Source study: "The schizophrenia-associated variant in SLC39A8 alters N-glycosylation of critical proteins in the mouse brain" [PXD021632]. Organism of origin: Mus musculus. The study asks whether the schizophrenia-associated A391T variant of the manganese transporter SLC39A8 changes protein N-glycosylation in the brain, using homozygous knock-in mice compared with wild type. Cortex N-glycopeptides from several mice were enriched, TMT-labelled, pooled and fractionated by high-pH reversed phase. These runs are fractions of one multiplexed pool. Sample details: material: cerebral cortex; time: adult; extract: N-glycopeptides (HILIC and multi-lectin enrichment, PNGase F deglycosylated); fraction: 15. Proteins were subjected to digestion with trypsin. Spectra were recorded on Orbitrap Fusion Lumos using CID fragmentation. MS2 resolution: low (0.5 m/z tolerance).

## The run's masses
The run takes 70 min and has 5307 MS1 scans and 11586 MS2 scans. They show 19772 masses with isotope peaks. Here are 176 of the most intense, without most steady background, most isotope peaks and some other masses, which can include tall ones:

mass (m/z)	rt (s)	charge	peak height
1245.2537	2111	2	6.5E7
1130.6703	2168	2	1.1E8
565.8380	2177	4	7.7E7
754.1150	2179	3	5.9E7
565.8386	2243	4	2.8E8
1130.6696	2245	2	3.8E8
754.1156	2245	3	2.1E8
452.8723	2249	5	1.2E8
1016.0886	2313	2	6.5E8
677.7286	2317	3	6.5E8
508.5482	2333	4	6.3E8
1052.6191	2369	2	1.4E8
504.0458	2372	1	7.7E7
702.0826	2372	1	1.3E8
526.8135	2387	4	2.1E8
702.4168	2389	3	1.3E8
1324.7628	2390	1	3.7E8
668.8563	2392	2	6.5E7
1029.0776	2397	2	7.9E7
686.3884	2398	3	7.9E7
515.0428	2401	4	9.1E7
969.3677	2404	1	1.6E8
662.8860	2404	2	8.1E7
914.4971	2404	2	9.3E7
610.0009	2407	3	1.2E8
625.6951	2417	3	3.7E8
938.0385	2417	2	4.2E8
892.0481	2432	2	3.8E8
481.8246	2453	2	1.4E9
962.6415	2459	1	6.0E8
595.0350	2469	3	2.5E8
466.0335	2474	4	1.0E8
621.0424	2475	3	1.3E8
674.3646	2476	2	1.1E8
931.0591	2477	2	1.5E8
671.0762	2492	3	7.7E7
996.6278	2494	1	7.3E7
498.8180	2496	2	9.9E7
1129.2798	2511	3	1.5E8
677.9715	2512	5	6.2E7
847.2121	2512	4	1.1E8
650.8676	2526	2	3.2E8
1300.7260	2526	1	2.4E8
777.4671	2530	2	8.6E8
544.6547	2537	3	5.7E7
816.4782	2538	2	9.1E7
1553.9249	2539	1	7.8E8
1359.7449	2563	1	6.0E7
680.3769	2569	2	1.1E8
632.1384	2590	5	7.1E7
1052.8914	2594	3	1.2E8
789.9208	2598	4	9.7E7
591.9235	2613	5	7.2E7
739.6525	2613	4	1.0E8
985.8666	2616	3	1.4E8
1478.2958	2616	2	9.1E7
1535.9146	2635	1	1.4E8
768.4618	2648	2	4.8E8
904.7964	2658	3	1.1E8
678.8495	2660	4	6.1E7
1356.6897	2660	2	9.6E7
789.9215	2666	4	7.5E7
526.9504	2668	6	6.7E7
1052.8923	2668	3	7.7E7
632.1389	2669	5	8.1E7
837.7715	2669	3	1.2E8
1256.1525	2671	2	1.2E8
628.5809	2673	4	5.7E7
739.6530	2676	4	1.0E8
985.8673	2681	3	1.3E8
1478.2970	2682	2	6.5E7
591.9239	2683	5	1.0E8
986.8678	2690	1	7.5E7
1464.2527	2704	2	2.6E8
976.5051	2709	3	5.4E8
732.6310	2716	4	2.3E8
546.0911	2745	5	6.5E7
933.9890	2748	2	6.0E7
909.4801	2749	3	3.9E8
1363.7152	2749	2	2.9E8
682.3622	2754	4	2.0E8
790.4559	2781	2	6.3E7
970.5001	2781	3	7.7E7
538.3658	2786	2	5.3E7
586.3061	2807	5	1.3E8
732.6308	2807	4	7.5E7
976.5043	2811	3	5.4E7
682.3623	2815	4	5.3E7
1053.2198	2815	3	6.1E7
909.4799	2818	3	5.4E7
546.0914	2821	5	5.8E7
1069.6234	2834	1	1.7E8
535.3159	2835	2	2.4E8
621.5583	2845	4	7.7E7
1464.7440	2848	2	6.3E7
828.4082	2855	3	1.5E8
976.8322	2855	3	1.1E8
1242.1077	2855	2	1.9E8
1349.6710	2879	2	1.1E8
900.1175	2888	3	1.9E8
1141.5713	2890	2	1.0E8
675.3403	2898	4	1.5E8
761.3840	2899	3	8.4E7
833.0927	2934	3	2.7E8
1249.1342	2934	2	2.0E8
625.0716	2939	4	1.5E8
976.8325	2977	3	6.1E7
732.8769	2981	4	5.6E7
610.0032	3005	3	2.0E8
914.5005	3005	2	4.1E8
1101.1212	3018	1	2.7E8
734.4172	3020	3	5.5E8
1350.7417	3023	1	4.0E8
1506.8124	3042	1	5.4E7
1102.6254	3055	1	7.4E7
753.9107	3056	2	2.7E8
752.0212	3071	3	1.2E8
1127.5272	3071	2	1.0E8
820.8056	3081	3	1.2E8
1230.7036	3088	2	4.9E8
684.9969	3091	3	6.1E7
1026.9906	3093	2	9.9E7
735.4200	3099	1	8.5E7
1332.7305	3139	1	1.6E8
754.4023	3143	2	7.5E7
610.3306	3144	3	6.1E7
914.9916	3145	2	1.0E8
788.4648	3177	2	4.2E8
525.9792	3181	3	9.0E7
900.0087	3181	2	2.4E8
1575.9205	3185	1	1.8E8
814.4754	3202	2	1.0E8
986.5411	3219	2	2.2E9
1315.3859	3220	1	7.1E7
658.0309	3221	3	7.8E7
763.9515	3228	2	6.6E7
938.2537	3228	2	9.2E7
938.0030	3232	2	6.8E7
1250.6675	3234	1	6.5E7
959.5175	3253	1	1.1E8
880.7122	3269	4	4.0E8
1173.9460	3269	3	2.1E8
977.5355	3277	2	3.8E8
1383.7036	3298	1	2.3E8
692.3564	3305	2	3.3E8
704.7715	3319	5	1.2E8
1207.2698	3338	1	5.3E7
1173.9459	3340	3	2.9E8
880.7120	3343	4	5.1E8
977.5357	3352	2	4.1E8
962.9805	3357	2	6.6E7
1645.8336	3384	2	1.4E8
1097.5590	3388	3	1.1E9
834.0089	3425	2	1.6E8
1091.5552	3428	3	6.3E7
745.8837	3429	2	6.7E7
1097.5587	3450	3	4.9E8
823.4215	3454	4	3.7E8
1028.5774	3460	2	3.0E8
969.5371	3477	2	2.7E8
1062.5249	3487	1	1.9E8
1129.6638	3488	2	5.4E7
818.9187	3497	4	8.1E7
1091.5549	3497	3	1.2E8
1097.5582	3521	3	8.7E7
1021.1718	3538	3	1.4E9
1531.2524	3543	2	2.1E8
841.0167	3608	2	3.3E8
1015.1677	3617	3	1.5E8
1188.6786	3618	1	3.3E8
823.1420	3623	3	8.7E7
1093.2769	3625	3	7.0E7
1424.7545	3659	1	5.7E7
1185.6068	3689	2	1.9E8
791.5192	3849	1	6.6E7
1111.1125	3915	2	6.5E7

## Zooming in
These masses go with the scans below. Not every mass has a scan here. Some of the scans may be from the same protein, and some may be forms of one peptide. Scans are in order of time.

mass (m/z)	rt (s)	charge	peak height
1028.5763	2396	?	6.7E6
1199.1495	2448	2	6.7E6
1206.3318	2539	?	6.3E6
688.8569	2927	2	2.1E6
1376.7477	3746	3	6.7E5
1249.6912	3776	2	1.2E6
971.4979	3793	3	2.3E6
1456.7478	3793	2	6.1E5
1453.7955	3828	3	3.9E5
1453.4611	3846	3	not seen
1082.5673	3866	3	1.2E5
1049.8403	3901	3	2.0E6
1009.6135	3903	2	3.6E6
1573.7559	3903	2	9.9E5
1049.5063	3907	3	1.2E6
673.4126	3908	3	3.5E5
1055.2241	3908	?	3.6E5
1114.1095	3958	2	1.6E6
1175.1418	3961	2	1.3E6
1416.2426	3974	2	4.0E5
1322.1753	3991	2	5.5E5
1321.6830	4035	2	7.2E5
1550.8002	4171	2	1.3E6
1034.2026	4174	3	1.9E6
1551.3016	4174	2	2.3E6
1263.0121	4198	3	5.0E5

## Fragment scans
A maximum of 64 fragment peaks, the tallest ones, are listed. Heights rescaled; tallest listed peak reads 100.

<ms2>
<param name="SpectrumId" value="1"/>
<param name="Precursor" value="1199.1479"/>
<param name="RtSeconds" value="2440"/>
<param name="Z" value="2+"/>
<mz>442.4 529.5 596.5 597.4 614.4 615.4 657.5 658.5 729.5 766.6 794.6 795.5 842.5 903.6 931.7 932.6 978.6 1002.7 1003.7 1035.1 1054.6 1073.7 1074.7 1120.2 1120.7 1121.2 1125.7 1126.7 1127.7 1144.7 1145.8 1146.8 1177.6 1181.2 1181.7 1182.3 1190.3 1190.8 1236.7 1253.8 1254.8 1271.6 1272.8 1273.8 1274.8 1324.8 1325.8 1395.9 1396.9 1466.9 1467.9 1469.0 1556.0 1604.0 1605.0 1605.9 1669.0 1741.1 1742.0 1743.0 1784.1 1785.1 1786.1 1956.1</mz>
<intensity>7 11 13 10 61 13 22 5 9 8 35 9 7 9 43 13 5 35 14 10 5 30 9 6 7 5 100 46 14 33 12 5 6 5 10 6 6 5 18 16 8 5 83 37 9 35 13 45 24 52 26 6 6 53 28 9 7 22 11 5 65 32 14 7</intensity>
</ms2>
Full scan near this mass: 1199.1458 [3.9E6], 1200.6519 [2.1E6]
Possible sequences:
* [TMT6plex]-VLSQHHAAAQPWIN[Deamidated]QTIPR	98%
Source protein: Major facilitator superfamily domain-containing protein 4A (Mfsd4a, Q6PDC8)
Ion assignments: 442.4 b2, 529.5 b3, 596.5 y5-H2O, 614.4 y5, 615.4 y5 isotope, 657.5 b4, 658.5 b4 isotope, 729.5 y6, 766.6 a5, 794.6 b5, 795.5 b5 isotope, 842.5 y7, 903.6 a6, 931.7 b6, 932.6 b6 isotope, 978.6 y17++, 1002.7 b7, 1003.7 b7 isotope, 1035.1 y18++, 1054.6 b17-H2O++, 1073.7 b8, 1074.7 b8 isotope, 1125.7 y9, 1126.7 y9 isotope, 1144.7 b9, 1145.8 b9 isotope, 1190.3 precursor-H2O++, 1236.7 y10-NH3, 1253.8 y10, 1272.8 b10, 1273.8 b10 isotope, 1324.8 y11, 1325.8 y11 isotope, 1395.9 y12, 1396.9 y12 isotope, 1466.9 y13, 1467.9 y13 isotope, 1556.0 b12, 1604.0 y14, 1605.0 y14 isotope, 1669.0 b13, 1741.1 y15, 1742.0 y15 isotope, 1784.1 b14, 1785.1 b14 isotope, 1956.1 y17

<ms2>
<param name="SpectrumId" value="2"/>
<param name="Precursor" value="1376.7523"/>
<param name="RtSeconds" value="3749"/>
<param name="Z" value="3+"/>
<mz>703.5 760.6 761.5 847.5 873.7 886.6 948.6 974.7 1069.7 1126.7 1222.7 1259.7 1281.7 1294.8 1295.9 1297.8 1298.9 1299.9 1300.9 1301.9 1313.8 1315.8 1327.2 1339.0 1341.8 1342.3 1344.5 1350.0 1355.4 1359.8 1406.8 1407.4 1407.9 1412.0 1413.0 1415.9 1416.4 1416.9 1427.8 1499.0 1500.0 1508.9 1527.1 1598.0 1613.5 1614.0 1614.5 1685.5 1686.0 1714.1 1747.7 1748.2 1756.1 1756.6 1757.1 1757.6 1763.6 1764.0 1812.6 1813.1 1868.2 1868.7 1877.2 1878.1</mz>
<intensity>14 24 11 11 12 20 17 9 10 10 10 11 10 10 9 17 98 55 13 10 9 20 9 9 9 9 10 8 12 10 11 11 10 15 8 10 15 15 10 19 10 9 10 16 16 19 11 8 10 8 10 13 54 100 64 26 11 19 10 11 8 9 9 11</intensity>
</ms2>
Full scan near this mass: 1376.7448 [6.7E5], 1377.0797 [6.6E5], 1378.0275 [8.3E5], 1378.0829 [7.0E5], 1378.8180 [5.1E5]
Possible sequences:
* NSFGVIPSTPLAIHTPLMPNQSIDVSLPLNTLGPVMK[TMT6plex]	90%
Source protein: AP-2 complex subunit beta (Ap2b1, Q9DBG3)
Ion assignments: 703.5 y4, 760.6 y5, 761.5 y5 isotope, 873.7 y6, 974.7 y7, 1126.7 y19++, 1297.8 b13, 1298.9 y10, 1299.9 y10 isotope, 1315.8 b25++, 1339.0 y23-H2O++ or y36+++, 1406.8 b27-H2O++ or a14, 1412.0 y11, 1413.0 y11 isotope, 1415.9 b27++, 1499.0 y12, 1500.0 y12 isotope, 1598.0 y13, 1613.5 y28++, 1756.1 y31++, 1812.6 y32++, 1868.2 b36-H2O++, 1877.2 b18 or b36++

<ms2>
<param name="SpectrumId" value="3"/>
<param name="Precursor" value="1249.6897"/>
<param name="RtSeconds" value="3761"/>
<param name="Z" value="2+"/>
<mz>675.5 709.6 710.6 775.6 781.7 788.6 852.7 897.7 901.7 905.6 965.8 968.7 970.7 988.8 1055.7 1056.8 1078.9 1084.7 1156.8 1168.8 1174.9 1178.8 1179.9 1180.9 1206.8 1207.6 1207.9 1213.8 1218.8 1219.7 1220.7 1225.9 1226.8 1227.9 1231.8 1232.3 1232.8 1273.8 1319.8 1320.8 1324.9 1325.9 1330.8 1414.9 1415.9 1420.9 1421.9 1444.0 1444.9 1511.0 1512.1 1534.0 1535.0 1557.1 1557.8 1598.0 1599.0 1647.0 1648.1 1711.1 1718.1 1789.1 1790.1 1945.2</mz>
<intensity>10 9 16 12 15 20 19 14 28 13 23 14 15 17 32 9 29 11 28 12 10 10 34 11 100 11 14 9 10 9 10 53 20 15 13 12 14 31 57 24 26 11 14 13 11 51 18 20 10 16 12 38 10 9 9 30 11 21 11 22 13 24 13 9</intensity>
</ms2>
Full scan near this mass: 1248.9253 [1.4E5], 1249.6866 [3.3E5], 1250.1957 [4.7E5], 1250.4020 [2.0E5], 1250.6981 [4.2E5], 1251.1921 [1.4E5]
Possible sequences:
* [TMT6plex]-QPVGVAAIITPWNFPSAMITR	90%
Source protein: Succinate-semialdehyde dehydrogenase, mitochondrial (Aldh5a1, Q8BWF0)
Ion assignments: 710.6 b5, 775.6 y7, 781.7 b6, 852.7 b7, 905.6 y8-NH3, 965.8 b8, 1078.9 b9, 1179.9 b10, 1180.9 b10 isotope, 1319.8 y11, 1320.8 y11 isotope, 1420.9 y12, 1421.9 y12 isotope, 1534.0 y13, 1535.0 y13 isotope, 1647.0 y14, 1648.1 y14 isotope, 1718.1 y15, 1789.1 y16, 1790.1 y16 isotope, 1945.2 y18

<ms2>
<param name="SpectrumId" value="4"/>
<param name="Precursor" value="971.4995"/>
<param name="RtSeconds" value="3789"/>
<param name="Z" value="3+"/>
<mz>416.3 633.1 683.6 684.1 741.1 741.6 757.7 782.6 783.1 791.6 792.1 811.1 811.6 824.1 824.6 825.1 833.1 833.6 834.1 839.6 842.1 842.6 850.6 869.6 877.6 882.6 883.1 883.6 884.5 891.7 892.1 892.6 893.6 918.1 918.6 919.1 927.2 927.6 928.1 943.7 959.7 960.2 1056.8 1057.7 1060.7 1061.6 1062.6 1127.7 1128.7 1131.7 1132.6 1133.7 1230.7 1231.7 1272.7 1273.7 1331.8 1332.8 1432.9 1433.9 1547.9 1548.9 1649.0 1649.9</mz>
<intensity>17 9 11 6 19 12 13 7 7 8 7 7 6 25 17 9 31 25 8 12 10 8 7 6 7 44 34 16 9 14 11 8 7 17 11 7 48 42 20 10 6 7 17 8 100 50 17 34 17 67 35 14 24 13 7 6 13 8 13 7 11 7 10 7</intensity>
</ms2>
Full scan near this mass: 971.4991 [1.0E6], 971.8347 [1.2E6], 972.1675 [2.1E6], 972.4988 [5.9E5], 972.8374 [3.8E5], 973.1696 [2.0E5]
Possible sequences:
* [TMT6plex]-WLVEWLAHTN[Deamidated]TTVAPIYC[Carbamidomethyl]ASPPR	98%
Source protein: Leucine-rich repeat LGI family member 3 (Lgi3, Q8K406)
Ion assignments: 416.3 b1, 633.1 b8++, 683.6 b9++, 741.1 b10++, 757.7 b4, 782.6 b11-H2O++, 791.6 b11++, 833.1 b12-H2O++ or y22+++, 842.1 b12++, 850.6 y7, 882.6 b13-H2O++, 891.7 b13++, 918.1 b14-H2O++, 927.2 b14++, 943.7 b5, 1056.8 b6, 1057.7 b6 isotope, 1060.7 y9, 1061.6 y9 isotope, 1127.7 b7, 1128.7 b7 isotope, 1131.7 y10, 1132.6 y10 isotope, 1230.7 y11, 1231.7 y11 isotope, 1272.7 b20++, 1331.8 y12, 1332.8 y12 isotope, 1432.9 y13, 1433.9 y13 isotope, 1547.9 y14, 1548.9 y14 isotope, 1649.0 y15, 1649.9 y15 isotope

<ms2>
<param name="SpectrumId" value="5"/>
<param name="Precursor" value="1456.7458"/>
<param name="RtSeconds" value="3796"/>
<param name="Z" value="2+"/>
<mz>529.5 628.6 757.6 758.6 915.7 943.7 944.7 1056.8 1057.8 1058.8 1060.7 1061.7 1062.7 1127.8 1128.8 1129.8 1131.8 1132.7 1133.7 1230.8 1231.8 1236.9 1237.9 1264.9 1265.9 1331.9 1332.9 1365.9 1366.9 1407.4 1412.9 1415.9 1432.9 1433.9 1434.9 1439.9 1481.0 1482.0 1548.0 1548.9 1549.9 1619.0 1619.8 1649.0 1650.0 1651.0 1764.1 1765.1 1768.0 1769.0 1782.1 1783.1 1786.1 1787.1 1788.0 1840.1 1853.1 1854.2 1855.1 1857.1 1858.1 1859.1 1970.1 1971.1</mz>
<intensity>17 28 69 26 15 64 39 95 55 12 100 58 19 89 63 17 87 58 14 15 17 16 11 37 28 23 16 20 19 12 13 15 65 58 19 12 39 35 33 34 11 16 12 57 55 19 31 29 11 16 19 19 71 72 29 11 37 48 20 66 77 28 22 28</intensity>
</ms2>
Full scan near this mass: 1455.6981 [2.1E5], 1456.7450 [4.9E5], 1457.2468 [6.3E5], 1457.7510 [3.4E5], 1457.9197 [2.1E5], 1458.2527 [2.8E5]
Same neutral mass as scan 4, at another charge and at about the same time. Shared peaks include scan 4's b7, y9, y10, y11, y12, y13, y14 and y15.
Possible sequences:
* [TMT6plex]-WLVEWLAHTN[Deamidated]TTVAPIYC[Carbamidomethyl]ASPPR	98%
Source protein: Leucine-rich repeat LGI family member 3 (Lgi3, Q8K406)
Ion assignments: 529.5 b2, 628.6 b3, 757.6 b4, 758.6 b4 isotope, 915.7 a5, 943.7 b5, 944.7 b5 isotope, 1056.8 b6, 1057.8 b6 isotope, 1060.7 y9, 1061.7 y9 isotope, 1127.8 b7, 1128.8 b7 isotope, 1131.8 y10, 1132.7 y10 isotope, 1230.8 y11, 1236.9 a8, 1264.9 b8, 1265.9 b8 isotope, 1331.9 y12, 1332.9 y12 isotope, 1365.9 b9, 1366.9 b9 isotope, 1415.9 y13-NH3, 1432.9 y13, 1433.9 y13 isotope, 1481.0 b10, 1482.0 b10 isotope, 1548.0 y14, 1548.9 y14 isotope, 1649.0 y15, 1650.0 y15 isotope, 1764.1 b13-H2O, 1765.1 b13-H2O isotope, 1768.0 y16-H2O, 1769.0 y16-NH3, 1782.1 b13, 1783.1 b13 isotope, 1786.1 y16, 1787.1 y16 isotope, 1840.1 y17-NH3, 1853.1 b14, 1854.2 b14 isotope, 1857.1 y17, 1858.1 y17 isotope, 1970.1 y18, 1971.1 y18 isotope

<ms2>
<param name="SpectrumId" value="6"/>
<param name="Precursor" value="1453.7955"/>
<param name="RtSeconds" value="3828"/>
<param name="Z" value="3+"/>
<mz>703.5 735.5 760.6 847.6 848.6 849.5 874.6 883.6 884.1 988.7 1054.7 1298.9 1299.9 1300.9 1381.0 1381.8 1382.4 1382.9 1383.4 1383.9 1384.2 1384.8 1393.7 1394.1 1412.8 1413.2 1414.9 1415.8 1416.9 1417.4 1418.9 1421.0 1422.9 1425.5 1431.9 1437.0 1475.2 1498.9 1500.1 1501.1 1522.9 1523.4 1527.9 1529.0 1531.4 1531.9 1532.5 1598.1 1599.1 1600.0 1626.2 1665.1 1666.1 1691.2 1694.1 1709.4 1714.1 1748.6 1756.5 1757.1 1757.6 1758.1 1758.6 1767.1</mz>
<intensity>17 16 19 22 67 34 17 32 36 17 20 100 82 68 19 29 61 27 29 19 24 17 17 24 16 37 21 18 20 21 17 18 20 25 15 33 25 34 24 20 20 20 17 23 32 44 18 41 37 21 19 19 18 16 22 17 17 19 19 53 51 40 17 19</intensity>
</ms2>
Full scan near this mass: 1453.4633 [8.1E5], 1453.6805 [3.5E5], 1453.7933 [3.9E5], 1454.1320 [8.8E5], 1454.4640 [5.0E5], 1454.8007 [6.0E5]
Possible sequences:
* [TMT6plex]-N[Deamidated]SFGVIPSTPLAIHTPLMPN[Deamidated]QSIDVSLPLNTLGPVMK[TMT6plex]	45%
* [TMT6plex]-N[Deamidated]SFGVIPSTPLAIHTPLMPNQ[Deamidated]SIDVSLPLNTLGPVMK[TMT6plex]	20%
* [TMT6plex]-N[Deamidated]SFGVIPSTPLAIHTPLMPNQSIDVSLPLN[Deamidated]TLGPVMK[TMT6plex]	15%
These differ only in where the modification sits.
Source protein: AP-2 complex subunit beta (Ap2b1, Q9DBG3)
Ion assignments for the leading candidate: 703.5 y4, 735.5 b5, 760.6 y5, 848.6 b6, 849.5 b6 isotope, 883.6 b15++, 988.7 b17++, 1298.9 y10, 1299.9 y10 isotope, 1381.8 b24++, 1414.9 b12, 1415.8 b12 isotope, 1416.9 y24++, 1475.2 b26++, 1498.9 y12, 1500.1 y12 isotope, 1527.9 b13, 1531.4 b27++, 1598.1 y13, 1599.1 y13 isotope, 1756.5 y31++

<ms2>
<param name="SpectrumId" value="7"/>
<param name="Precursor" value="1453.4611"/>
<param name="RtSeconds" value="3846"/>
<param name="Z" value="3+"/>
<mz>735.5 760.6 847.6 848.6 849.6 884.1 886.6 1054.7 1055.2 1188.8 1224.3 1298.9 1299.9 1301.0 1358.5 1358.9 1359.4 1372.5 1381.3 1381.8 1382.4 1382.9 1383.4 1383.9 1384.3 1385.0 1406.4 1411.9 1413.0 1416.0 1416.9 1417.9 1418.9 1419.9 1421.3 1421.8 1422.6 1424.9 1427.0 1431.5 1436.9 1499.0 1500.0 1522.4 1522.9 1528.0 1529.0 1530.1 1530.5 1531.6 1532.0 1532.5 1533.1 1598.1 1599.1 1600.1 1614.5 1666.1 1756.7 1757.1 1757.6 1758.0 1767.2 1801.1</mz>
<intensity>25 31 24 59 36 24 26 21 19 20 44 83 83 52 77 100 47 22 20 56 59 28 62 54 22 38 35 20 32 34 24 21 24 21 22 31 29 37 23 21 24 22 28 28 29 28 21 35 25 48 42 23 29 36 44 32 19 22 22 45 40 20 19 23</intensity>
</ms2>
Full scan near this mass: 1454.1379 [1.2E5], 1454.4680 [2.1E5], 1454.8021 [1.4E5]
Possible sequences:
* [TMT6plex]-N[Deamidated]SFGVIPSTPLAIHTPLMPNQSIDVSLPLNTLGPVMK[TMT6plex]	35%
* [TMT6plex]-NSFGVIPSTPLAIHTPLMPN[Deamidated]QSIDVSLPLNTLGPVMK[TMT6plex]	10%
These differ only in where the modification sits.
Source protein: AP-2 complex subunit beta (Ap2b1, Q9DBG3), if the peptide is right
Ion assignments for the leading candidate: 735.5 b5, 760.6 y5, 848.6 b6, 849.6 b6 isotope, 1298.9 y10, 1299.9 y10 isotope, 1372.5 b24-H2O++, 1381.3 b24++, 1411.9 y11, 1499.0 y12, 1528.0 b13, 1529.0 b13 isotope, 1598.1 y13, 1599.1 y13 isotope

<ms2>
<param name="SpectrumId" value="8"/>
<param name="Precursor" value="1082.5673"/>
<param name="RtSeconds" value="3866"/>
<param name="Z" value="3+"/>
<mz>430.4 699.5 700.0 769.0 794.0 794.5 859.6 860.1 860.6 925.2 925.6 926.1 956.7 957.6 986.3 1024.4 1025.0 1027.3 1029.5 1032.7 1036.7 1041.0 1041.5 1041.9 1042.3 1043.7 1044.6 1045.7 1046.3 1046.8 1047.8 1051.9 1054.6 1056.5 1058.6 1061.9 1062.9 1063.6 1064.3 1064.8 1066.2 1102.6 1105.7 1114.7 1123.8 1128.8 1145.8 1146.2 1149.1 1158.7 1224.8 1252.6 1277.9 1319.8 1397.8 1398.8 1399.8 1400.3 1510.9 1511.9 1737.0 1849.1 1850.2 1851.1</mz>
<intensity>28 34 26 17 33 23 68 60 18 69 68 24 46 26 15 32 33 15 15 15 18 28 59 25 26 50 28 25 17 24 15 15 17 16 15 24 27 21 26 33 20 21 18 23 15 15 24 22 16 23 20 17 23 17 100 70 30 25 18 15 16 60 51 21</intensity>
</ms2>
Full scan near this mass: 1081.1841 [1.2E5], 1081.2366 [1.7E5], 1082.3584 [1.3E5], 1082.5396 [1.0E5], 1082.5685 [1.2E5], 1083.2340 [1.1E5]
Possible sequences:
* [TMT6plex]-VGYWAEGLTLDTSIIPWASPSAGTLPASR	90%
Source protein: Metabotropic glutamate receptor 2 (Grm2, Q14BI2)
Ion assignments: 430.4 y4, 699.5 y14++, 859.6 y9, 925.2 b15++, 956.7 y10, 957.6 y10 isotope, 1043.7 y11, 1044.6 y11 isotope, 1105.7 b8, 1114.7 y12, 1145.8 b19++, 1319.8 b10, 1397.8 y14, 1398.8 y14 isotope, 1510.9 y15, 1511.9 y15 isotope, 1849.1 b15, 1850.2 b15 isotope

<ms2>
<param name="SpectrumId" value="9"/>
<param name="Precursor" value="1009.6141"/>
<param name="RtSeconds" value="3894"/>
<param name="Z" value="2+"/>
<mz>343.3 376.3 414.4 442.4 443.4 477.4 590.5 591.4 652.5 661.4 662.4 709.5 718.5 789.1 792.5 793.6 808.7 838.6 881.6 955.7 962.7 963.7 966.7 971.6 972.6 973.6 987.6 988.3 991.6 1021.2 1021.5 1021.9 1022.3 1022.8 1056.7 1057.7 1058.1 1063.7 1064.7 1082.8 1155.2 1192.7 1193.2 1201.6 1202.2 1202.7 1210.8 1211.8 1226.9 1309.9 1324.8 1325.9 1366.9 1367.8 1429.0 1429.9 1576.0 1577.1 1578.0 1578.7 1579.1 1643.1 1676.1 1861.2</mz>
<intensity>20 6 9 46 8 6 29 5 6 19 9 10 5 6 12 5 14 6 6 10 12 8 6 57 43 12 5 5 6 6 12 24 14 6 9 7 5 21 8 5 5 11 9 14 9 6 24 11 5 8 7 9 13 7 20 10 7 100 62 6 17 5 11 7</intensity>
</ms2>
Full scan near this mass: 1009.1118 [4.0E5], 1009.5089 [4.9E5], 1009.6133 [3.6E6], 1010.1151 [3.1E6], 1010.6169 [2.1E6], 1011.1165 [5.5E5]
Possible sequences:
* [TMT6plex]-LVPLGVFTGLSN[Deamidated]LTK[TMT6plex]	98%
Source protein: Leucine-rich repeat and immunoglobulin-like domain-containing nogo receptor-interacting protein 2 (Lingo2, Q3URE9)
Ion assignments: 343.3 b1, 376.3 y1, 414.4 a2, 442.4 b2, 443.4 b2 isotope, 477.4 y2, 590.5 y3, 591.4 y3 isotope, 652.5 b4, 709.5 b5, 789.1 y13++, 792.5 y5, 793.6 y5 isotope, 808.7 b6, 838.6 y14++, 955.7 b7, 962.7 y7, 963.7 y7 isotope, 1056.7 b8, 1057.7 b8 isotope, 1063.7 y8, 1064.7 y8 isotope, 1192.7 y9-H2O, 1210.8 y9, 1211.8 y9 isotope, 1226.9 b10, 1309.9 y10, 1366.9 y11, 1367.8 y11 isotope, 1429.0 b12, 1429.9 b12 isotope, 1577.1 y13, 1578.0 y13 isotope, 1643.1 b14, 1676.1 y14

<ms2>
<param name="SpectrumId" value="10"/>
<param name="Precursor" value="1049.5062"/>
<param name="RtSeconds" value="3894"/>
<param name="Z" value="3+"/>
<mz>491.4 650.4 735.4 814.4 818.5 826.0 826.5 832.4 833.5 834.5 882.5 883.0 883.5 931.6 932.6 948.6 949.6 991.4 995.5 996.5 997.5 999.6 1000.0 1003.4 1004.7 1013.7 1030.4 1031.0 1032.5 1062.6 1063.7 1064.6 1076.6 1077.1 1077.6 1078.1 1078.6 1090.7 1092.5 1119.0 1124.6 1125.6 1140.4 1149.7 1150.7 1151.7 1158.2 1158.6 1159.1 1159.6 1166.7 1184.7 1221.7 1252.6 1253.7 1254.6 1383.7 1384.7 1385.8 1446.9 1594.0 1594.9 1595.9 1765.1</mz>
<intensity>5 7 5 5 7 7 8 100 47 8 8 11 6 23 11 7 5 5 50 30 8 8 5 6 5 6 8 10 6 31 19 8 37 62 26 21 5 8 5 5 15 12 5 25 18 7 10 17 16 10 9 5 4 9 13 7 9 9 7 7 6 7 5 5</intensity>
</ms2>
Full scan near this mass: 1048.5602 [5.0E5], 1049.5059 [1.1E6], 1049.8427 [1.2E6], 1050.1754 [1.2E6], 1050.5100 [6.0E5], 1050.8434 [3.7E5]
Possible sequences:
* [TMT6plex]-FLC[Carbamidomethyl]PAIMSPSLFGLMQEYPDEQTSR	99%
Source protein: Ras/Rap GTPase-activating protein SynGAP (Syngap1, F6SEU4)
Ion assignments: 491.4 y4, 650.4 b3, 735.4 y6, 814.4 y7-H2O, 818.5 b5, 826.0 b13++, 832.4 y7, 833.5 y7 isotope, 882.5 b14++, 931.6 b6, 932.6 b6 isotope, 995.5 y8, 996.5 y8 isotope, 999.6 y17++, 1062.6 b7, 1063.7 b7 isotope, 1076.6 b17++, 1124.6 y9, 1125.6 y9 isotope, 1149.7 b8, 1150.7 b8 isotope, 1158.2 b18++, 1252.6 y10, 1383.7 y11, 1446.9 b11, 1594.0 b12, 1594.9 b12 isotope

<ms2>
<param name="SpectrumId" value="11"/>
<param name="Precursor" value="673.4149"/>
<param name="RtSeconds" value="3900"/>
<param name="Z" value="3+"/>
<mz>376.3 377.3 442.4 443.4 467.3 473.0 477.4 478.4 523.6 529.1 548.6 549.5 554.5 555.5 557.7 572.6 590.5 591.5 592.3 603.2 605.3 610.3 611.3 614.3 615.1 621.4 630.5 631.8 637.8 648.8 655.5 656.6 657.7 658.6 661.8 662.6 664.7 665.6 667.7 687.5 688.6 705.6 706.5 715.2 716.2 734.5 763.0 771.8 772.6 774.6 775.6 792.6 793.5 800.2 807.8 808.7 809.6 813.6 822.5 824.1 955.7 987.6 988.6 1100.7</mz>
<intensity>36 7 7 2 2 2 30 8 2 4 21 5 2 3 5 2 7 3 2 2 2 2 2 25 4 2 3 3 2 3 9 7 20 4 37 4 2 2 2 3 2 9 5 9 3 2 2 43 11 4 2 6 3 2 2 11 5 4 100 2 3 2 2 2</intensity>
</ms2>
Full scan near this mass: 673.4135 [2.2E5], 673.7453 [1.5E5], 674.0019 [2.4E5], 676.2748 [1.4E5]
The same neutral mass as scan 9, at another charge and at about the same time. Shared peaks include scan 9's b2, b6, b7, y1, y2, y3 and y5.
Possible sequences:
* [TMT6plex]-LVPLGVFTGLSN[Deamidated]LTK[TMT6plex]	98%
Source protein: Leucine-rich repeat and immunoglobulin-like domain-containing nogo receptor-interacting protein 2 (Lingo2, Q3URE9)
Ion assignments: 376.3 y1, 377.3 y1 isotope, 442.4 b2, 443.4 b2 isotope, 477.4 y2, 548.6 b9-H2O++, 572.6 y3-H2O, 590.5 y3, 591.5 y3 isotope, 614.3 b10++, 655.5 y10++, 657.7 b11++, 687.5 y4-H2O, 688.6 y4-H2O isotope, 705.6 y4, 706.5 y4 isotope, 715.2 b12++, 771.8 b13++, 774.6 y5-H2O, 775.6 y5-H2O isotope, 792.6 y5, 793.5 y5 isotope, 808.7 b6, 809.6 b6 isotope, 955.7 b7

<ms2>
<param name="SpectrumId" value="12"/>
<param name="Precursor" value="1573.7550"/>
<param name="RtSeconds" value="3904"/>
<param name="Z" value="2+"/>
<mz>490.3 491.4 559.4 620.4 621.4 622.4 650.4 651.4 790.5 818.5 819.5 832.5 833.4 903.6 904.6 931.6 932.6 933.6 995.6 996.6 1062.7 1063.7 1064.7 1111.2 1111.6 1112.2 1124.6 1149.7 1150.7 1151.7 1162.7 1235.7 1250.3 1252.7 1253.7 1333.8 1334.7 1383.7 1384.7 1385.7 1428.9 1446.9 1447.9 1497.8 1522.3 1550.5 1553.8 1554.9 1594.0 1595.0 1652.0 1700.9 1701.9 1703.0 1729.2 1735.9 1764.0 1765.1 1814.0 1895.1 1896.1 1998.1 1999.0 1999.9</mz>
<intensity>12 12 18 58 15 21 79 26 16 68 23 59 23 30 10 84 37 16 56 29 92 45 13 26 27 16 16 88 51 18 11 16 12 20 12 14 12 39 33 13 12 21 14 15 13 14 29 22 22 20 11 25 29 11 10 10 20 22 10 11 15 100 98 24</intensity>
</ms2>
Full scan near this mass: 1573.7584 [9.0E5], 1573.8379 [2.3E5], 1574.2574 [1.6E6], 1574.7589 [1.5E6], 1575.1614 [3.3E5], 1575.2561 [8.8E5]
The same neutral mass as scan 10, at another charge and at about the same time. Shared peaks include scan 10's b11, b12, y4, y7, y8, y9, y10 and y11.
Possible sequences:
* [TMT6plex]-FLC[Carbamidomethyl]PAIMSPSLFGLMQEYPDEQTSR	99%
Source protein: Ras/Rap GTPase-activating protein SynGAP (Syngap1, F6SEU4)
Ion assignments: 490.3 b2, 491.4 y4, 620.4 y5, 621.4 y5 isotope, 622.4 a3, 650.4 b3, 651.4 b3 isotope, 790.5 a5, 818.5 b5, 819.5 b5 isotope, 832.5 y7, 833.4 y7 isotope, 903.6 a6, 931.6 b6, 932.6 b6 isotope, 995.6 y8, 996.6 y8 isotope, 1062.7 b7, 1063.7 b7 isotope, 1124.6 y9, 1149.7 b8, 1150.7 b8 isotope, 1235.7 y10-NH3, 1252.7 y10, 1253.7 y10 isotope, 1333.8 b10, 1334.7 b10 isotope, 1383.7 y11, 1384.7 y11 isotope, 1428.9 b11-H2O, 1446.9 b11, 1447.9 b11 isotope, 1553.8 y13, 1554.9 y13 isotope, 1594.0 b12, 1595.0 b12 isotope, 1700.9 y14, 1701.9 y14 isotope, 1764.0 b14, 1765.1 b14 isotope, 1814.0 y15, 1895.1 b15, 1896.1 b15 isotope, 1998.1 y17, 1999.0 y17 isotope

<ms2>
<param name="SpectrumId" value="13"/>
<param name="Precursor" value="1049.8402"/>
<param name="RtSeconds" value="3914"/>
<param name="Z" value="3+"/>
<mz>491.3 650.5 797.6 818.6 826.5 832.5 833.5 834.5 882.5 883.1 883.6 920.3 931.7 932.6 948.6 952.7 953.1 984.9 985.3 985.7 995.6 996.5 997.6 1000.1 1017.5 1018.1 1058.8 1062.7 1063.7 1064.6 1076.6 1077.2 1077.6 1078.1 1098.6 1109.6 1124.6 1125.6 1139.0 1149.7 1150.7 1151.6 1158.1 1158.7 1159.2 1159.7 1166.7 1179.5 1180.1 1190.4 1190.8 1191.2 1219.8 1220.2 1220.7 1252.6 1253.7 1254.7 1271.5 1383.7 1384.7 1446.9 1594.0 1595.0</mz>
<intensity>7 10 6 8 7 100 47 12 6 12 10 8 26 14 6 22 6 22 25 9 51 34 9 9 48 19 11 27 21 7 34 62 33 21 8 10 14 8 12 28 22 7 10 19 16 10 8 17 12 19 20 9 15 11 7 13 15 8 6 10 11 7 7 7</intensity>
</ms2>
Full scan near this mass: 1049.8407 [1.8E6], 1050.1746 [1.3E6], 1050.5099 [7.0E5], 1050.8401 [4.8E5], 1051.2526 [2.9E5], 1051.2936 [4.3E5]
Possible sequences:
* [TMT6plex]-FLC[Carbamidomethyl]PAIMSPSLFGLMQEYPDEQTSR at M+1	65%
* [TMT6plex]-FLC[Carbamidomethyl]PAIMSPSLFGLMQ[Deamidated]EYPDEQTSR	5%
The extra dalton could be deamidation or an isotope peak.
Source protein: Ras/Rap GTPase-activating protein SynGAP (Syngap1, F6SEU4), if the peptide is right
Ion assignments for the leading candidate: 491.3 y4, 650.5 b3, 797.6 b12++, 818.6 b5, 832.5 y7, 833.5 y7 isotope, 882.5 b14++, 931.7 b6, 932.6 b6 isotope, 995.6 y8, 996.5 y8 isotope, 1062.7 b7, 1063.7 b7 isotope, 1076.6 b17++, 1124.6 y9, 1125.6 y9 isotope, 1149.7 b8, 1150.7 b8 isotope, 1158.1 b18++, 1252.6 y10, 1383.7 y11, 1384.7 y11 isotope, 1446.9 b11, 1594.0 b12, 1595.0 b12 isotope

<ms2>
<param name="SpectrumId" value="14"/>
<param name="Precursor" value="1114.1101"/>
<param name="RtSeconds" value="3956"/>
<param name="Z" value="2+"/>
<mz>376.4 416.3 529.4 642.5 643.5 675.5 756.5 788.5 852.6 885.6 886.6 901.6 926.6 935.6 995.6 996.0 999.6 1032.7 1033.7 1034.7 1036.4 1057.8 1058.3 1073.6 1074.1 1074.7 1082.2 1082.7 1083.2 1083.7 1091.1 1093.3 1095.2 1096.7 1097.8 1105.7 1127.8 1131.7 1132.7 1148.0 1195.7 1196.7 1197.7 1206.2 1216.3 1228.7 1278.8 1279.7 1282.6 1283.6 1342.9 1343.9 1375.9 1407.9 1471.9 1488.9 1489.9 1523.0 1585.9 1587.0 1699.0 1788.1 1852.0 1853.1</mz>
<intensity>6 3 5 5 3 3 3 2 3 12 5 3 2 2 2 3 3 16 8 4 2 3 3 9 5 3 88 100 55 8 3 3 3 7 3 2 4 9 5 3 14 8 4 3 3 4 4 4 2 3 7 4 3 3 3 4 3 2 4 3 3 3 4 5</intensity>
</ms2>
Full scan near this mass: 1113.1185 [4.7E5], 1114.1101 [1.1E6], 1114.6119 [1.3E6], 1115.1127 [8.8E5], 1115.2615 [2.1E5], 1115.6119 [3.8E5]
Possible sequences:
* [TMT6plex]-WLLNEFPVFITM[Oxidation]DK[TMT6plex]	99%
Source protein: Contactin-1 (Cntn1, P12960)
Ion assignments: 376.4 y1, 416.3 b1, 529.4 b2, 642.5 b3, 756.5 b4, 852.6 y5, 885.6 b5, 886.6 b5 isotope, 999.6 y6, 1032.7 b6, 1033.7 b6 isotope, 1195.7 y8, 1196.7 y8 isotope, 1228.7 b8, 1342.9 y9, 1343.9 y9 isotope, 1375.9 b9, 1488.9 b10, 1489.9 b10 isotope, 1585.9 y11, 1587.0 y11 isotope, 1699.0 y12, 1852.0 b13, 1853.1 b13 isotope

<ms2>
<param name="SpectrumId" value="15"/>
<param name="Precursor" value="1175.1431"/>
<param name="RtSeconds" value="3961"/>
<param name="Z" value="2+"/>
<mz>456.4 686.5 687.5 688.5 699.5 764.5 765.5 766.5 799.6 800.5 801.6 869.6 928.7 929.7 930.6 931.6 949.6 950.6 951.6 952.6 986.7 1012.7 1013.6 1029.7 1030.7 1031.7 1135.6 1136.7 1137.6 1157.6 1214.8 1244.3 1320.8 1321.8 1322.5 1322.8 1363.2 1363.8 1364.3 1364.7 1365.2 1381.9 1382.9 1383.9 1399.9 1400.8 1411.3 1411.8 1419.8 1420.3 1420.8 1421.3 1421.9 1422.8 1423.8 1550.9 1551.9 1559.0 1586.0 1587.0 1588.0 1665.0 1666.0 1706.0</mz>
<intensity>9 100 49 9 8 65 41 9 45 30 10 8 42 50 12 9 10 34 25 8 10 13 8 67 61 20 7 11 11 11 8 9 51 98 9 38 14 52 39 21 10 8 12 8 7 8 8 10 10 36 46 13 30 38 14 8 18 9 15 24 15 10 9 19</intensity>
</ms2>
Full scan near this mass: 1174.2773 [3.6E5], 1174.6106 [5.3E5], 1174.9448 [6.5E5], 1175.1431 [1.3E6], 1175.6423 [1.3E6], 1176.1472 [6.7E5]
Possible sequences:
* [TMT6plex]-LLTELETPSWWPFGSK[TMT6plex]	99%
Source protein: Synaptosomal-associated protein 47 (Snap47, Q8R570)
Ion assignments: 456.4 b2, 686.5 b4, 687.5 b4 isotope, 764.5 y5, 765.5 y5 isotope, 799.6 b5, 928.7 b6, 950.6 y6, 951.6 y6 isotope, 1012.7 b7-NH3, 1013.6 b7-NH3 isotope, 1029.7 b7, 1136.7 y7, 1320.8 y9, 1381.9 b10-H2O, 1399.9 b10, 1550.9 y11, 1586.0 b11, 1665.0 b12-H2O, 1666.0 b12-H2O isotope

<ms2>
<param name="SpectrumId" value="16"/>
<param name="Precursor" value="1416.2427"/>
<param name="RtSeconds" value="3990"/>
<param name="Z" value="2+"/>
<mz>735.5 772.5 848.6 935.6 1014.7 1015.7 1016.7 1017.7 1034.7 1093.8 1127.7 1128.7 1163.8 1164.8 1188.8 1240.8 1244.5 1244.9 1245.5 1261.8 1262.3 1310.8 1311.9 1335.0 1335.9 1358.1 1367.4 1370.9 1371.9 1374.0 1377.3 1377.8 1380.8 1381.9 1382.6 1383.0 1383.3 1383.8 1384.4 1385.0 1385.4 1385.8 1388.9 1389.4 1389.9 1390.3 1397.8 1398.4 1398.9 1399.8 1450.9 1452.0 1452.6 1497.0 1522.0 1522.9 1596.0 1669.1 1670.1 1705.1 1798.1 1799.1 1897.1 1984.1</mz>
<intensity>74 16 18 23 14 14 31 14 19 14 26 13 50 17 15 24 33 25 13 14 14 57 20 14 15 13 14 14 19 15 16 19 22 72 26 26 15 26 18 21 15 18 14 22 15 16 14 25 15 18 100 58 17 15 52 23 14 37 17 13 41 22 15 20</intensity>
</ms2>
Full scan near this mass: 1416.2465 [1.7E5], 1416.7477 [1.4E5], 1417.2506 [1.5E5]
Possible sequences:
* [TMT6plex]-ATAFN[Deamidated]LSVEFAPIILLESHC[Carbamidomethyl]AAAR	80%
Source protein: Myelin-associated glycoprotein (Mag, P20917), if the peptide is right
Ion assignments: 735.5 b5, 772.5 y7, 848.6 b6, 935.6 b7, 1014.7 y9, 1016.7 b8-H2O, 1034.7 b8, 1127.7 y10, 1128.7 y10 isotope, 1163.8 b9, 1164.8 b9 isotope, 1240.8 y11, 1310.8 b10, 1311.9 b10 isotope, 1381.9 b11, 1450.9 y13, 1452.0 y13 isotope, 1522.0 y14, 1522.9 y14 isotope, 1669.1 y15, 1670.1 y15 isotope, 1705.1 b14, 1798.1 y16, 1799.1 y16 isotope, 1897.1 y17, 1984.1 y18

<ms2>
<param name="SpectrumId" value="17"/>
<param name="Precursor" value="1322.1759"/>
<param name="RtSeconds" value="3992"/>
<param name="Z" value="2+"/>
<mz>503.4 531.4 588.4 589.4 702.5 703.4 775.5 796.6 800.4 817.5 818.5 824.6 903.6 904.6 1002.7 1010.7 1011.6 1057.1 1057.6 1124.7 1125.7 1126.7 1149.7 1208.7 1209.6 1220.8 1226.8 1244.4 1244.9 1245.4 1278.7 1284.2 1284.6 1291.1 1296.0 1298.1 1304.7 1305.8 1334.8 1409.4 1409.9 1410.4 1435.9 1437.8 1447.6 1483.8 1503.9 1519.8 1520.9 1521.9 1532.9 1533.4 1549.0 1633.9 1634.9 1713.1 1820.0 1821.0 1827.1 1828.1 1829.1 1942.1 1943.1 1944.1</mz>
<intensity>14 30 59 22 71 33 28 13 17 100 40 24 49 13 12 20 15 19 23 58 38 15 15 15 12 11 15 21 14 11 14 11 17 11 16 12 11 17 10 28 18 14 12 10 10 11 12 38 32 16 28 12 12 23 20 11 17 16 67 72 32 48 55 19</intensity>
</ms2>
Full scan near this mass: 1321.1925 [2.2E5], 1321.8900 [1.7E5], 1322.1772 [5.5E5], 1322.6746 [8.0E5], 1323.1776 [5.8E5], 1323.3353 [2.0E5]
Possible sequences:
* [TMT6plex]-GPFPPVWNPITYLDN[Deamidated]NNLWR	60%
* [TMT6plex]-GPFPPVWNPITYLDNN[Deamidated]NLWR	15%
* [TMT6plex]-GPFPPVWNPITYLDNNN[Deamidated]LWR	10%
These differ only in where the modification sits.
Source protein: Amine oxidase [flavin-containing] B (Maob, Q8BW75)
Ion assignments for the leading candidate: 503.4 a3, 531.4 b3, 588.4 y4, 589.4 y4 isotope, 702.5 y5, 703.4 y5 isotope, 796.6 a6, 800.4 y6-NH3, 817.5 y6, 818.5 y6 isotope, 824.6 b6, 1010.7 b7, 1011.6 b7 isotope, 1057.1 y17++, 1124.7 b8, 1125.7 b8 isotope, 1208.7 y9, 1209.6 y9 isotope, 1334.8 b10, 1435.9 b11, 1519.8 y12, 1520.9 y12 isotope, 1633.9 y13, 1634.9 y13 isotope, 1820.0 y14, 1821.0 y14 isotope, 1827.1 b14, 1828.1 b14 isotope, 1942.1 b15, 1943.1 b15 isotope

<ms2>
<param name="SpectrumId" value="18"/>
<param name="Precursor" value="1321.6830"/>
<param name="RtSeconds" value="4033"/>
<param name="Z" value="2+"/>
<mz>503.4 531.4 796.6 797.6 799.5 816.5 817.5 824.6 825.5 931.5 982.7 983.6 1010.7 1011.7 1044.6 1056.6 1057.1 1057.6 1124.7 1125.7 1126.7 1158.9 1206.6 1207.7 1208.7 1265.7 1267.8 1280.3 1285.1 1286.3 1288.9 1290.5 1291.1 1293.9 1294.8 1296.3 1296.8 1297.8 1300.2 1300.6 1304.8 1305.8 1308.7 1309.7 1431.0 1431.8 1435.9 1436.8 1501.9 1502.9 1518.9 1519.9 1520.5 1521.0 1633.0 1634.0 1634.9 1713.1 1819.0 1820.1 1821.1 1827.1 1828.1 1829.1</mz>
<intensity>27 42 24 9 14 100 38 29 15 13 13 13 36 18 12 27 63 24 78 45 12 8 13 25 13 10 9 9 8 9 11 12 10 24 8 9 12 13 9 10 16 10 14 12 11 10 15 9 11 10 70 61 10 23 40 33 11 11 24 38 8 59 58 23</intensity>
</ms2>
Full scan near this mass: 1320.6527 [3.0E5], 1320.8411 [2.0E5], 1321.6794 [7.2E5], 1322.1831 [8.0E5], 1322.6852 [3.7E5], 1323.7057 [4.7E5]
Possible sequences:
* [TMT6plex]-GPFPPVWNPITYLDNNNLWR	90%
Source protein: Amine oxidase [flavin-containing] B (Maob, Q8BW75)
Ion assignments: 503.4 a3, 531.4 b3, 796.6 a6, 799.5 y6-NH3, 816.5 y6, 817.5 y6 isotope, 824.6 b6, 825.5 b6 isotope, 931.5 y7, 982.7 a7, 1010.7 b7, 1011.7 b7 isotope, 1044.6 y8, 1056.6 y17++, 1124.7 b8, 1125.7 b8 isotope, 1207.7 y9, 1208.7 y9 isotope, 1308.7 y10, 1309.7 y10 isotope, 1435.9 b11, 1436.8 b11 isotope, 1518.9 y12, 1519.9 y12 isotope, 1633.0 y13, 1634.0 y13 isotope, 1819.0 y14, 1827.1 b14, 1828.1 b14 isotope

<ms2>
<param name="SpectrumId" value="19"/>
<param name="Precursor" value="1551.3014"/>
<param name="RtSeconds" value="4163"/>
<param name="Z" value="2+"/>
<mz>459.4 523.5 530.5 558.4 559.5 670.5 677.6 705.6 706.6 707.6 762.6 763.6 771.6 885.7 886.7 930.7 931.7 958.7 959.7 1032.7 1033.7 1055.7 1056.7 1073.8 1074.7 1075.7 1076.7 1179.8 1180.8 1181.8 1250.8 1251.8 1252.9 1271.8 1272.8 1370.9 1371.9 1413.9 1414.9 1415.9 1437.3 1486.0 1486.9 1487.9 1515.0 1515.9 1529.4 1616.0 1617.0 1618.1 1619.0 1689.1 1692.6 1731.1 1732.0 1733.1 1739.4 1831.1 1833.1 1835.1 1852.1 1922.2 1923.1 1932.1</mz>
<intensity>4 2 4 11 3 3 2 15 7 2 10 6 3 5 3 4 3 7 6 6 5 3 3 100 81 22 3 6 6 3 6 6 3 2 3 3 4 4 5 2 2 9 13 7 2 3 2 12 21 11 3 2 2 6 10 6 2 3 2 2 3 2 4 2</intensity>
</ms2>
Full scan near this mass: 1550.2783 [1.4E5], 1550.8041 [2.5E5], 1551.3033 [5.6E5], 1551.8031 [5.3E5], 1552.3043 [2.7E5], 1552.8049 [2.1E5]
Possible sequences:
* [TMT6plex]-TQVFGPVDPTVN[Deamidated]TTYAFFN[Deamidated]TFFK[TMT6plex]	55%
* [TMT6plex]-TQVFGPVDPTVN[Deamidated]TTYAFFNTFFK[TMT6plex] at M+1	45%
The extra dalton could be deamidation or an isotope peak.
Source protein: Beta-hexosaminidase subunit beta (Hexb, P20060)
Ion assignments for the leading candidate: 459.4 b2, 523.5 y2, 530.5 a3, 558.4 b3, 559.5 b3 isotope, 670.5 y3, 677.6 a4, 705.6 b4, 706.6 b4 isotope, 762.6 b5, 763.6 b5 isotope, 771.6 y4, 886.7 y5, 930.7 a7, 958.7 b7, 959.7 b7 isotope, 1033.7 y6, 1055.7 b8-H2O, 1056.7 b8-NH3, 1073.8 b8, 1074.7 b8 isotope, 1180.8 y7, 1181.8 y7 isotope, 1251.8 y8, 1252.9 y8 isotope, 1271.8 b10, 1272.8 y20++, 1370.9 b11, 1414.9 y9, 1415.9 y9 isotope, 1486.0 b12, 1515.9 y10, 1617.0 y11, 1618.1 y11 isotope, 1732.0 y12, 1733.1 y12 isotope, 1831.1 y13, 1833.1 b15-H2O, 1922.2 b16, 1932.1 y14

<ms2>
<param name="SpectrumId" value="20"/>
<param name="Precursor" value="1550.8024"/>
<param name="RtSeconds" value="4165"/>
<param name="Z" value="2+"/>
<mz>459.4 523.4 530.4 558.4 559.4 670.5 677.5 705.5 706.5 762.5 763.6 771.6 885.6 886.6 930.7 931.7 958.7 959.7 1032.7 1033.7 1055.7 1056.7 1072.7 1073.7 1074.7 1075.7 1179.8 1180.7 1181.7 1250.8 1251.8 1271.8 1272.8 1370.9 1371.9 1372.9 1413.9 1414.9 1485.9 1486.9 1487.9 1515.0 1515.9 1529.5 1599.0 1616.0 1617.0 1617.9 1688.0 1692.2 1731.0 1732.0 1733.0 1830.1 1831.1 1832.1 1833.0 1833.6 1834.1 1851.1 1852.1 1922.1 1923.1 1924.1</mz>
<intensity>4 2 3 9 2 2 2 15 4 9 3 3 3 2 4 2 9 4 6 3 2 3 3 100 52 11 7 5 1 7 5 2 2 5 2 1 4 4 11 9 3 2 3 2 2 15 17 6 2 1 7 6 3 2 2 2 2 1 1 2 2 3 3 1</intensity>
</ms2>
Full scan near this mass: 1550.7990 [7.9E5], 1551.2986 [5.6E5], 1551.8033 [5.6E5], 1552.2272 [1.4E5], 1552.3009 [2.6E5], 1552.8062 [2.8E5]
Possible sequences:
* [TMT6plex]-TQVFGPVDPTVN[Deamidated]TTYAFFNTFFK[TMT6plex]	98%
Source protein: Beta-hexosaminidase subunit beta (Hexb, P20060)
Ion assignments: 459.4 b2, 523.4 y2, 530.4 a3, 558.4 b3, 559.4 b3 isotope, 670.5 y3, 677.5 a4, 705.5 b4, 706.5 b4 isotope, 762.5 b5, 763.6 b5 isotope, 771.6 y4, 885.6 y5, 886.6 y5 isotope, 930.7 a7, 958.7 b7, 959.7 b7 isotope, 1032.7 y6, 1033.7 y6 isotope, 1055.7 b8-H2O, 1056.7 b8-NH3, 1073.7 b8, 1074.7 b8 isotope, 1179.8 y7, 1180.7 y7 isotope, 1250.8 y8, 1251.8 y8 isotope, 1271.8 b10, 1272.8 b10 isotope, 1370.9 b11, 1371.9 b11 isotope, 1413.9 y9, 1414.9 y9 isotope, 1485.9 b12, 1486.9 b12 isotope, 1515.0 y10, 1599.0 y11-NH3, 1616.0 y11, 1617.0 y11 isotope, 1688.0 b14, 1731.0 y12, 1732.0 y12 isotope, 1830.1 y13, 1831.1 y13 isotope, 1851.1 b15, 1852.1 b15 isotope, 1922.1 b16, 1923.1 b16 isotope

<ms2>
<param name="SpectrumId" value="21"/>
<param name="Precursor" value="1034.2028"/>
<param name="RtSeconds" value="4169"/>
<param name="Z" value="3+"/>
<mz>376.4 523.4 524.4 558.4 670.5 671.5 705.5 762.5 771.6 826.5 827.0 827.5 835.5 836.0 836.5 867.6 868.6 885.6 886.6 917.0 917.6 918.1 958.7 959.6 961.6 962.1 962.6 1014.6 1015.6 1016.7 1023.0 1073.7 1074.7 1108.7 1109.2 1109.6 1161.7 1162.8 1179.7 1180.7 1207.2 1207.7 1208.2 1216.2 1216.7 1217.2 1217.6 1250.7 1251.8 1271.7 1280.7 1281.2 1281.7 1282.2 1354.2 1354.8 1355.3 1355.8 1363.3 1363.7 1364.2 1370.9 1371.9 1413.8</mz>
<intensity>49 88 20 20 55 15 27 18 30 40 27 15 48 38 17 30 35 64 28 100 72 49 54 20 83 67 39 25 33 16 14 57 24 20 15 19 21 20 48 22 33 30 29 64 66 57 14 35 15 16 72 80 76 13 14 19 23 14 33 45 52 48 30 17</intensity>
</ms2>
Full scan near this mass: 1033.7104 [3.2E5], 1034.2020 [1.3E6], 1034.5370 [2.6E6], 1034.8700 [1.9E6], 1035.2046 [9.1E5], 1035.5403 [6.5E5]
The same neutral mass as scan 20, at another charge and at about the same time. Shared peaks include that scan's b11, y2, y3, y4, y5, y7, y8 and y9.
Possible sequences:
* [TMT6plex]-TQVFGPVDPTVN[Deamidated]TTYAFFNTFFK[TMT6plex]	85%
Source protein: Beta-hexosaminidase subunit beta (Hexb, P20060)
Ion assignments: 376.4 y1, 523.4 y2, 524.4 y2 isotope, 558.4 b3, 670.5 y3, 671.5 y3 isotope, 705.5 b4, 762.5 b5, 771.6 y4, 835.5 b14-H2O++, 867.6 y5-H2O, 885.6 y5, 886.6 y5 isotope, 917.0 b15-H2O++, 958.7 b7, 959.6 b7 isotope, 961.6 b16++, 1014.6 y15++ or y6-H2O, 1073.7 b8, 1074.7 b8 isotope, 1108.7 b18++, 1179.7 y7, 1180.7 y7 isotope, 1207.2 b20-H2O++, 1216.2 b20++, 1250.7 y8, 1251.8 y8 isotope, 1271.7 b10, 1280.7 b21-H2O++, 1354.2 b22-H2O++, 1363.3 b22++, 1370.9 b11, 1371.9 b11 isotope, 1413.8 y9

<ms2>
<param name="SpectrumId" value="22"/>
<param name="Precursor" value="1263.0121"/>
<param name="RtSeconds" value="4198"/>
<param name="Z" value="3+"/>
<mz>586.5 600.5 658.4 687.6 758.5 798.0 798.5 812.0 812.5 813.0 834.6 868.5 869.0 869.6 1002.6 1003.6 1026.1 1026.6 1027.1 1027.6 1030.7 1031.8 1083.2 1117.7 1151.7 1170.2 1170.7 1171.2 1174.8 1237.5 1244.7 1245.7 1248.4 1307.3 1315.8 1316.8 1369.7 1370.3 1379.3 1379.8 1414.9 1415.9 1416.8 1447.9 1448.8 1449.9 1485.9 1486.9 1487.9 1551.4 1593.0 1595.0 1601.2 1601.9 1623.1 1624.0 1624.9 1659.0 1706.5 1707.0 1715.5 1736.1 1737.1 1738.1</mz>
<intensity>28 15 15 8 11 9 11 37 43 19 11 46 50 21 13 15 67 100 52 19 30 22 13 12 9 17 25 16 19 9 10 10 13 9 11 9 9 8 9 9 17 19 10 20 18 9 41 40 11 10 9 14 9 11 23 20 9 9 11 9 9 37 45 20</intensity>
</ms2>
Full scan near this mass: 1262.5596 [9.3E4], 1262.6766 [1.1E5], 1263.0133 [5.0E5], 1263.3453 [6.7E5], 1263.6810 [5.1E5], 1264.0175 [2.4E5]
Possible sequences: no confident match

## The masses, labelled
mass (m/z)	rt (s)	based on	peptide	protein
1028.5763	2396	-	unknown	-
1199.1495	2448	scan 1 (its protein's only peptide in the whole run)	[TMT6plex]-VLSQHHAAAQPWIN[Deamidated]QTIPR	Mfsd4a (rests on one peptide)
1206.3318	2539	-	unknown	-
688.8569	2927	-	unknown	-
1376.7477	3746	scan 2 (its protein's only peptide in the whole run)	NSFGVIPSTPLAIHTPLMPNQSIDVSLPLNTLGPVMK[TMT6plex]	Ap2b1 (rests on one peptide)
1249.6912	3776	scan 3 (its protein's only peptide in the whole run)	[TMT6plex]-QPVGVAAIITPWNFPSAMITR	Aldh5a1 (rests on one peptide)
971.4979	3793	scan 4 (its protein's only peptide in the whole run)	[TMT6plex]-WLVEWLAHTN[Deamidated]TTVAPIYC[Carbamidomethyl]ASPPR	Lgi3 (rests on one peptide)
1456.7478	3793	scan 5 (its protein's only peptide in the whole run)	[TMT6plex]-WLVEWLAHTN[Deamidated]TTVAPIYC[Carbamidomethyl]ASPPR	Lgi3 (rests on one peptide)
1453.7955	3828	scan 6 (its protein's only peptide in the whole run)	[TMT6plex]-N[Deamidated]SFGVIPSTPLAIHTPLMPN[Deamidated]QSIDVSLPLNTLGPVMK[TMT6plex] (site uncertain)	Ap2b1 (rests on one peptide)
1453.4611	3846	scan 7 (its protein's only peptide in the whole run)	[TMT6plex]-N[Deamidated]SFGVIPSTPLAIHTPLMPNQSIDVSLPLNTLGPVMK[TMT6plex] (only a guess)	Ap2b1, if the peptide is right (rests on one peptide)
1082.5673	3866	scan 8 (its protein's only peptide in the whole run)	[TMT6plex]-VGYWAEGLTLDTSIIPWASPSAGTLPASR	Grm2 (rests on one peptide)
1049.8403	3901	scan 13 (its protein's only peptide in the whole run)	[TMT6plex]-FLC[Carbamidomethyl]PAIMSPSLFGLMQEYPDEQTSR at M+1 (uncertain)	Syngap1, if the peptide is right (rests on one peptide)
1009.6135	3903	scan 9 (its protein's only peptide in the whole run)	[TMT6plex]-LVPLGVFTGLSN[Deamidated]LTK[TMT6plex]	Lingo2 (rests on one peptide)
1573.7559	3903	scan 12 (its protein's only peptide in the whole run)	[TMT6plex]-FLC[Carbamidomethyl]PAIMSPSLFGLMQEYPDEQTSR	Syngap1 (rests on one peptide)
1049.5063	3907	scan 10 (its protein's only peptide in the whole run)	[TMT6plex]-FLC[Carbamidomethyl]PAIMSPSLFGLMQEYPDEQTSR	Syngap1 (rests on one peptide)
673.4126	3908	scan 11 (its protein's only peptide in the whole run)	[TMT6plex]-LVPLGVFTGLSN[Deamidated]LTK[TMT6plex]	Lingo2 (rests on one peptide)
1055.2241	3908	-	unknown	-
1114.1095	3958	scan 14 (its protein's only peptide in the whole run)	[TMT6plex]-WLLNEFPVFITM[Oxidation]DK[TMT6plex]	Cntn1 (rests on one peptide)
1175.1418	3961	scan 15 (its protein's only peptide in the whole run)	[TMT6plex]-LLTELETPSWWPFGSK[TMT6plex]	Snap47 (rests on one peptide)
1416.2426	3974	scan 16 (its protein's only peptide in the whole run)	[TMT6plex]-ATAFN[Deamidated]LSVEFAPIILLESHC[Carbamidomethyl]AAAR (uncertain)	Mag, if the peptide is right (rests on one peptide)
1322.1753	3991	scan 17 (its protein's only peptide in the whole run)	[TMT6plex]-GPFPPVWNPITYLDN[Deamidated]NNLWR (site uncertain)	Maob (rests on one peptide)
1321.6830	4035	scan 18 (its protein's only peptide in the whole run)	[TMT6plex]-GPFPPVWNPITYLDNNNLWR	Maob (rests on one peptide)
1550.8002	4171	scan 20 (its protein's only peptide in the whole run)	[TMT6plex]-TQVFGPVDPTVN[Deamidated]TTYAFFNTFFK[TMT6plex]	Hexb (rests on one peptide)
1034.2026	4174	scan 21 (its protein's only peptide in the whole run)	[TMT6plex]-TQVFGPVDPTVN[Deamidated]TTYAFFNTFFK[TMT6plex]	Hexb (rests on one peptide)
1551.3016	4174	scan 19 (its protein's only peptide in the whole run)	[TMT6plex]-TQVFGPVDPTVN[Deamidated]TTYAFFN[Deamidated]TFFK[TMT6plex] (uncertain)	Hexb (rests on one peptide)
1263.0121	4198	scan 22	unknown	-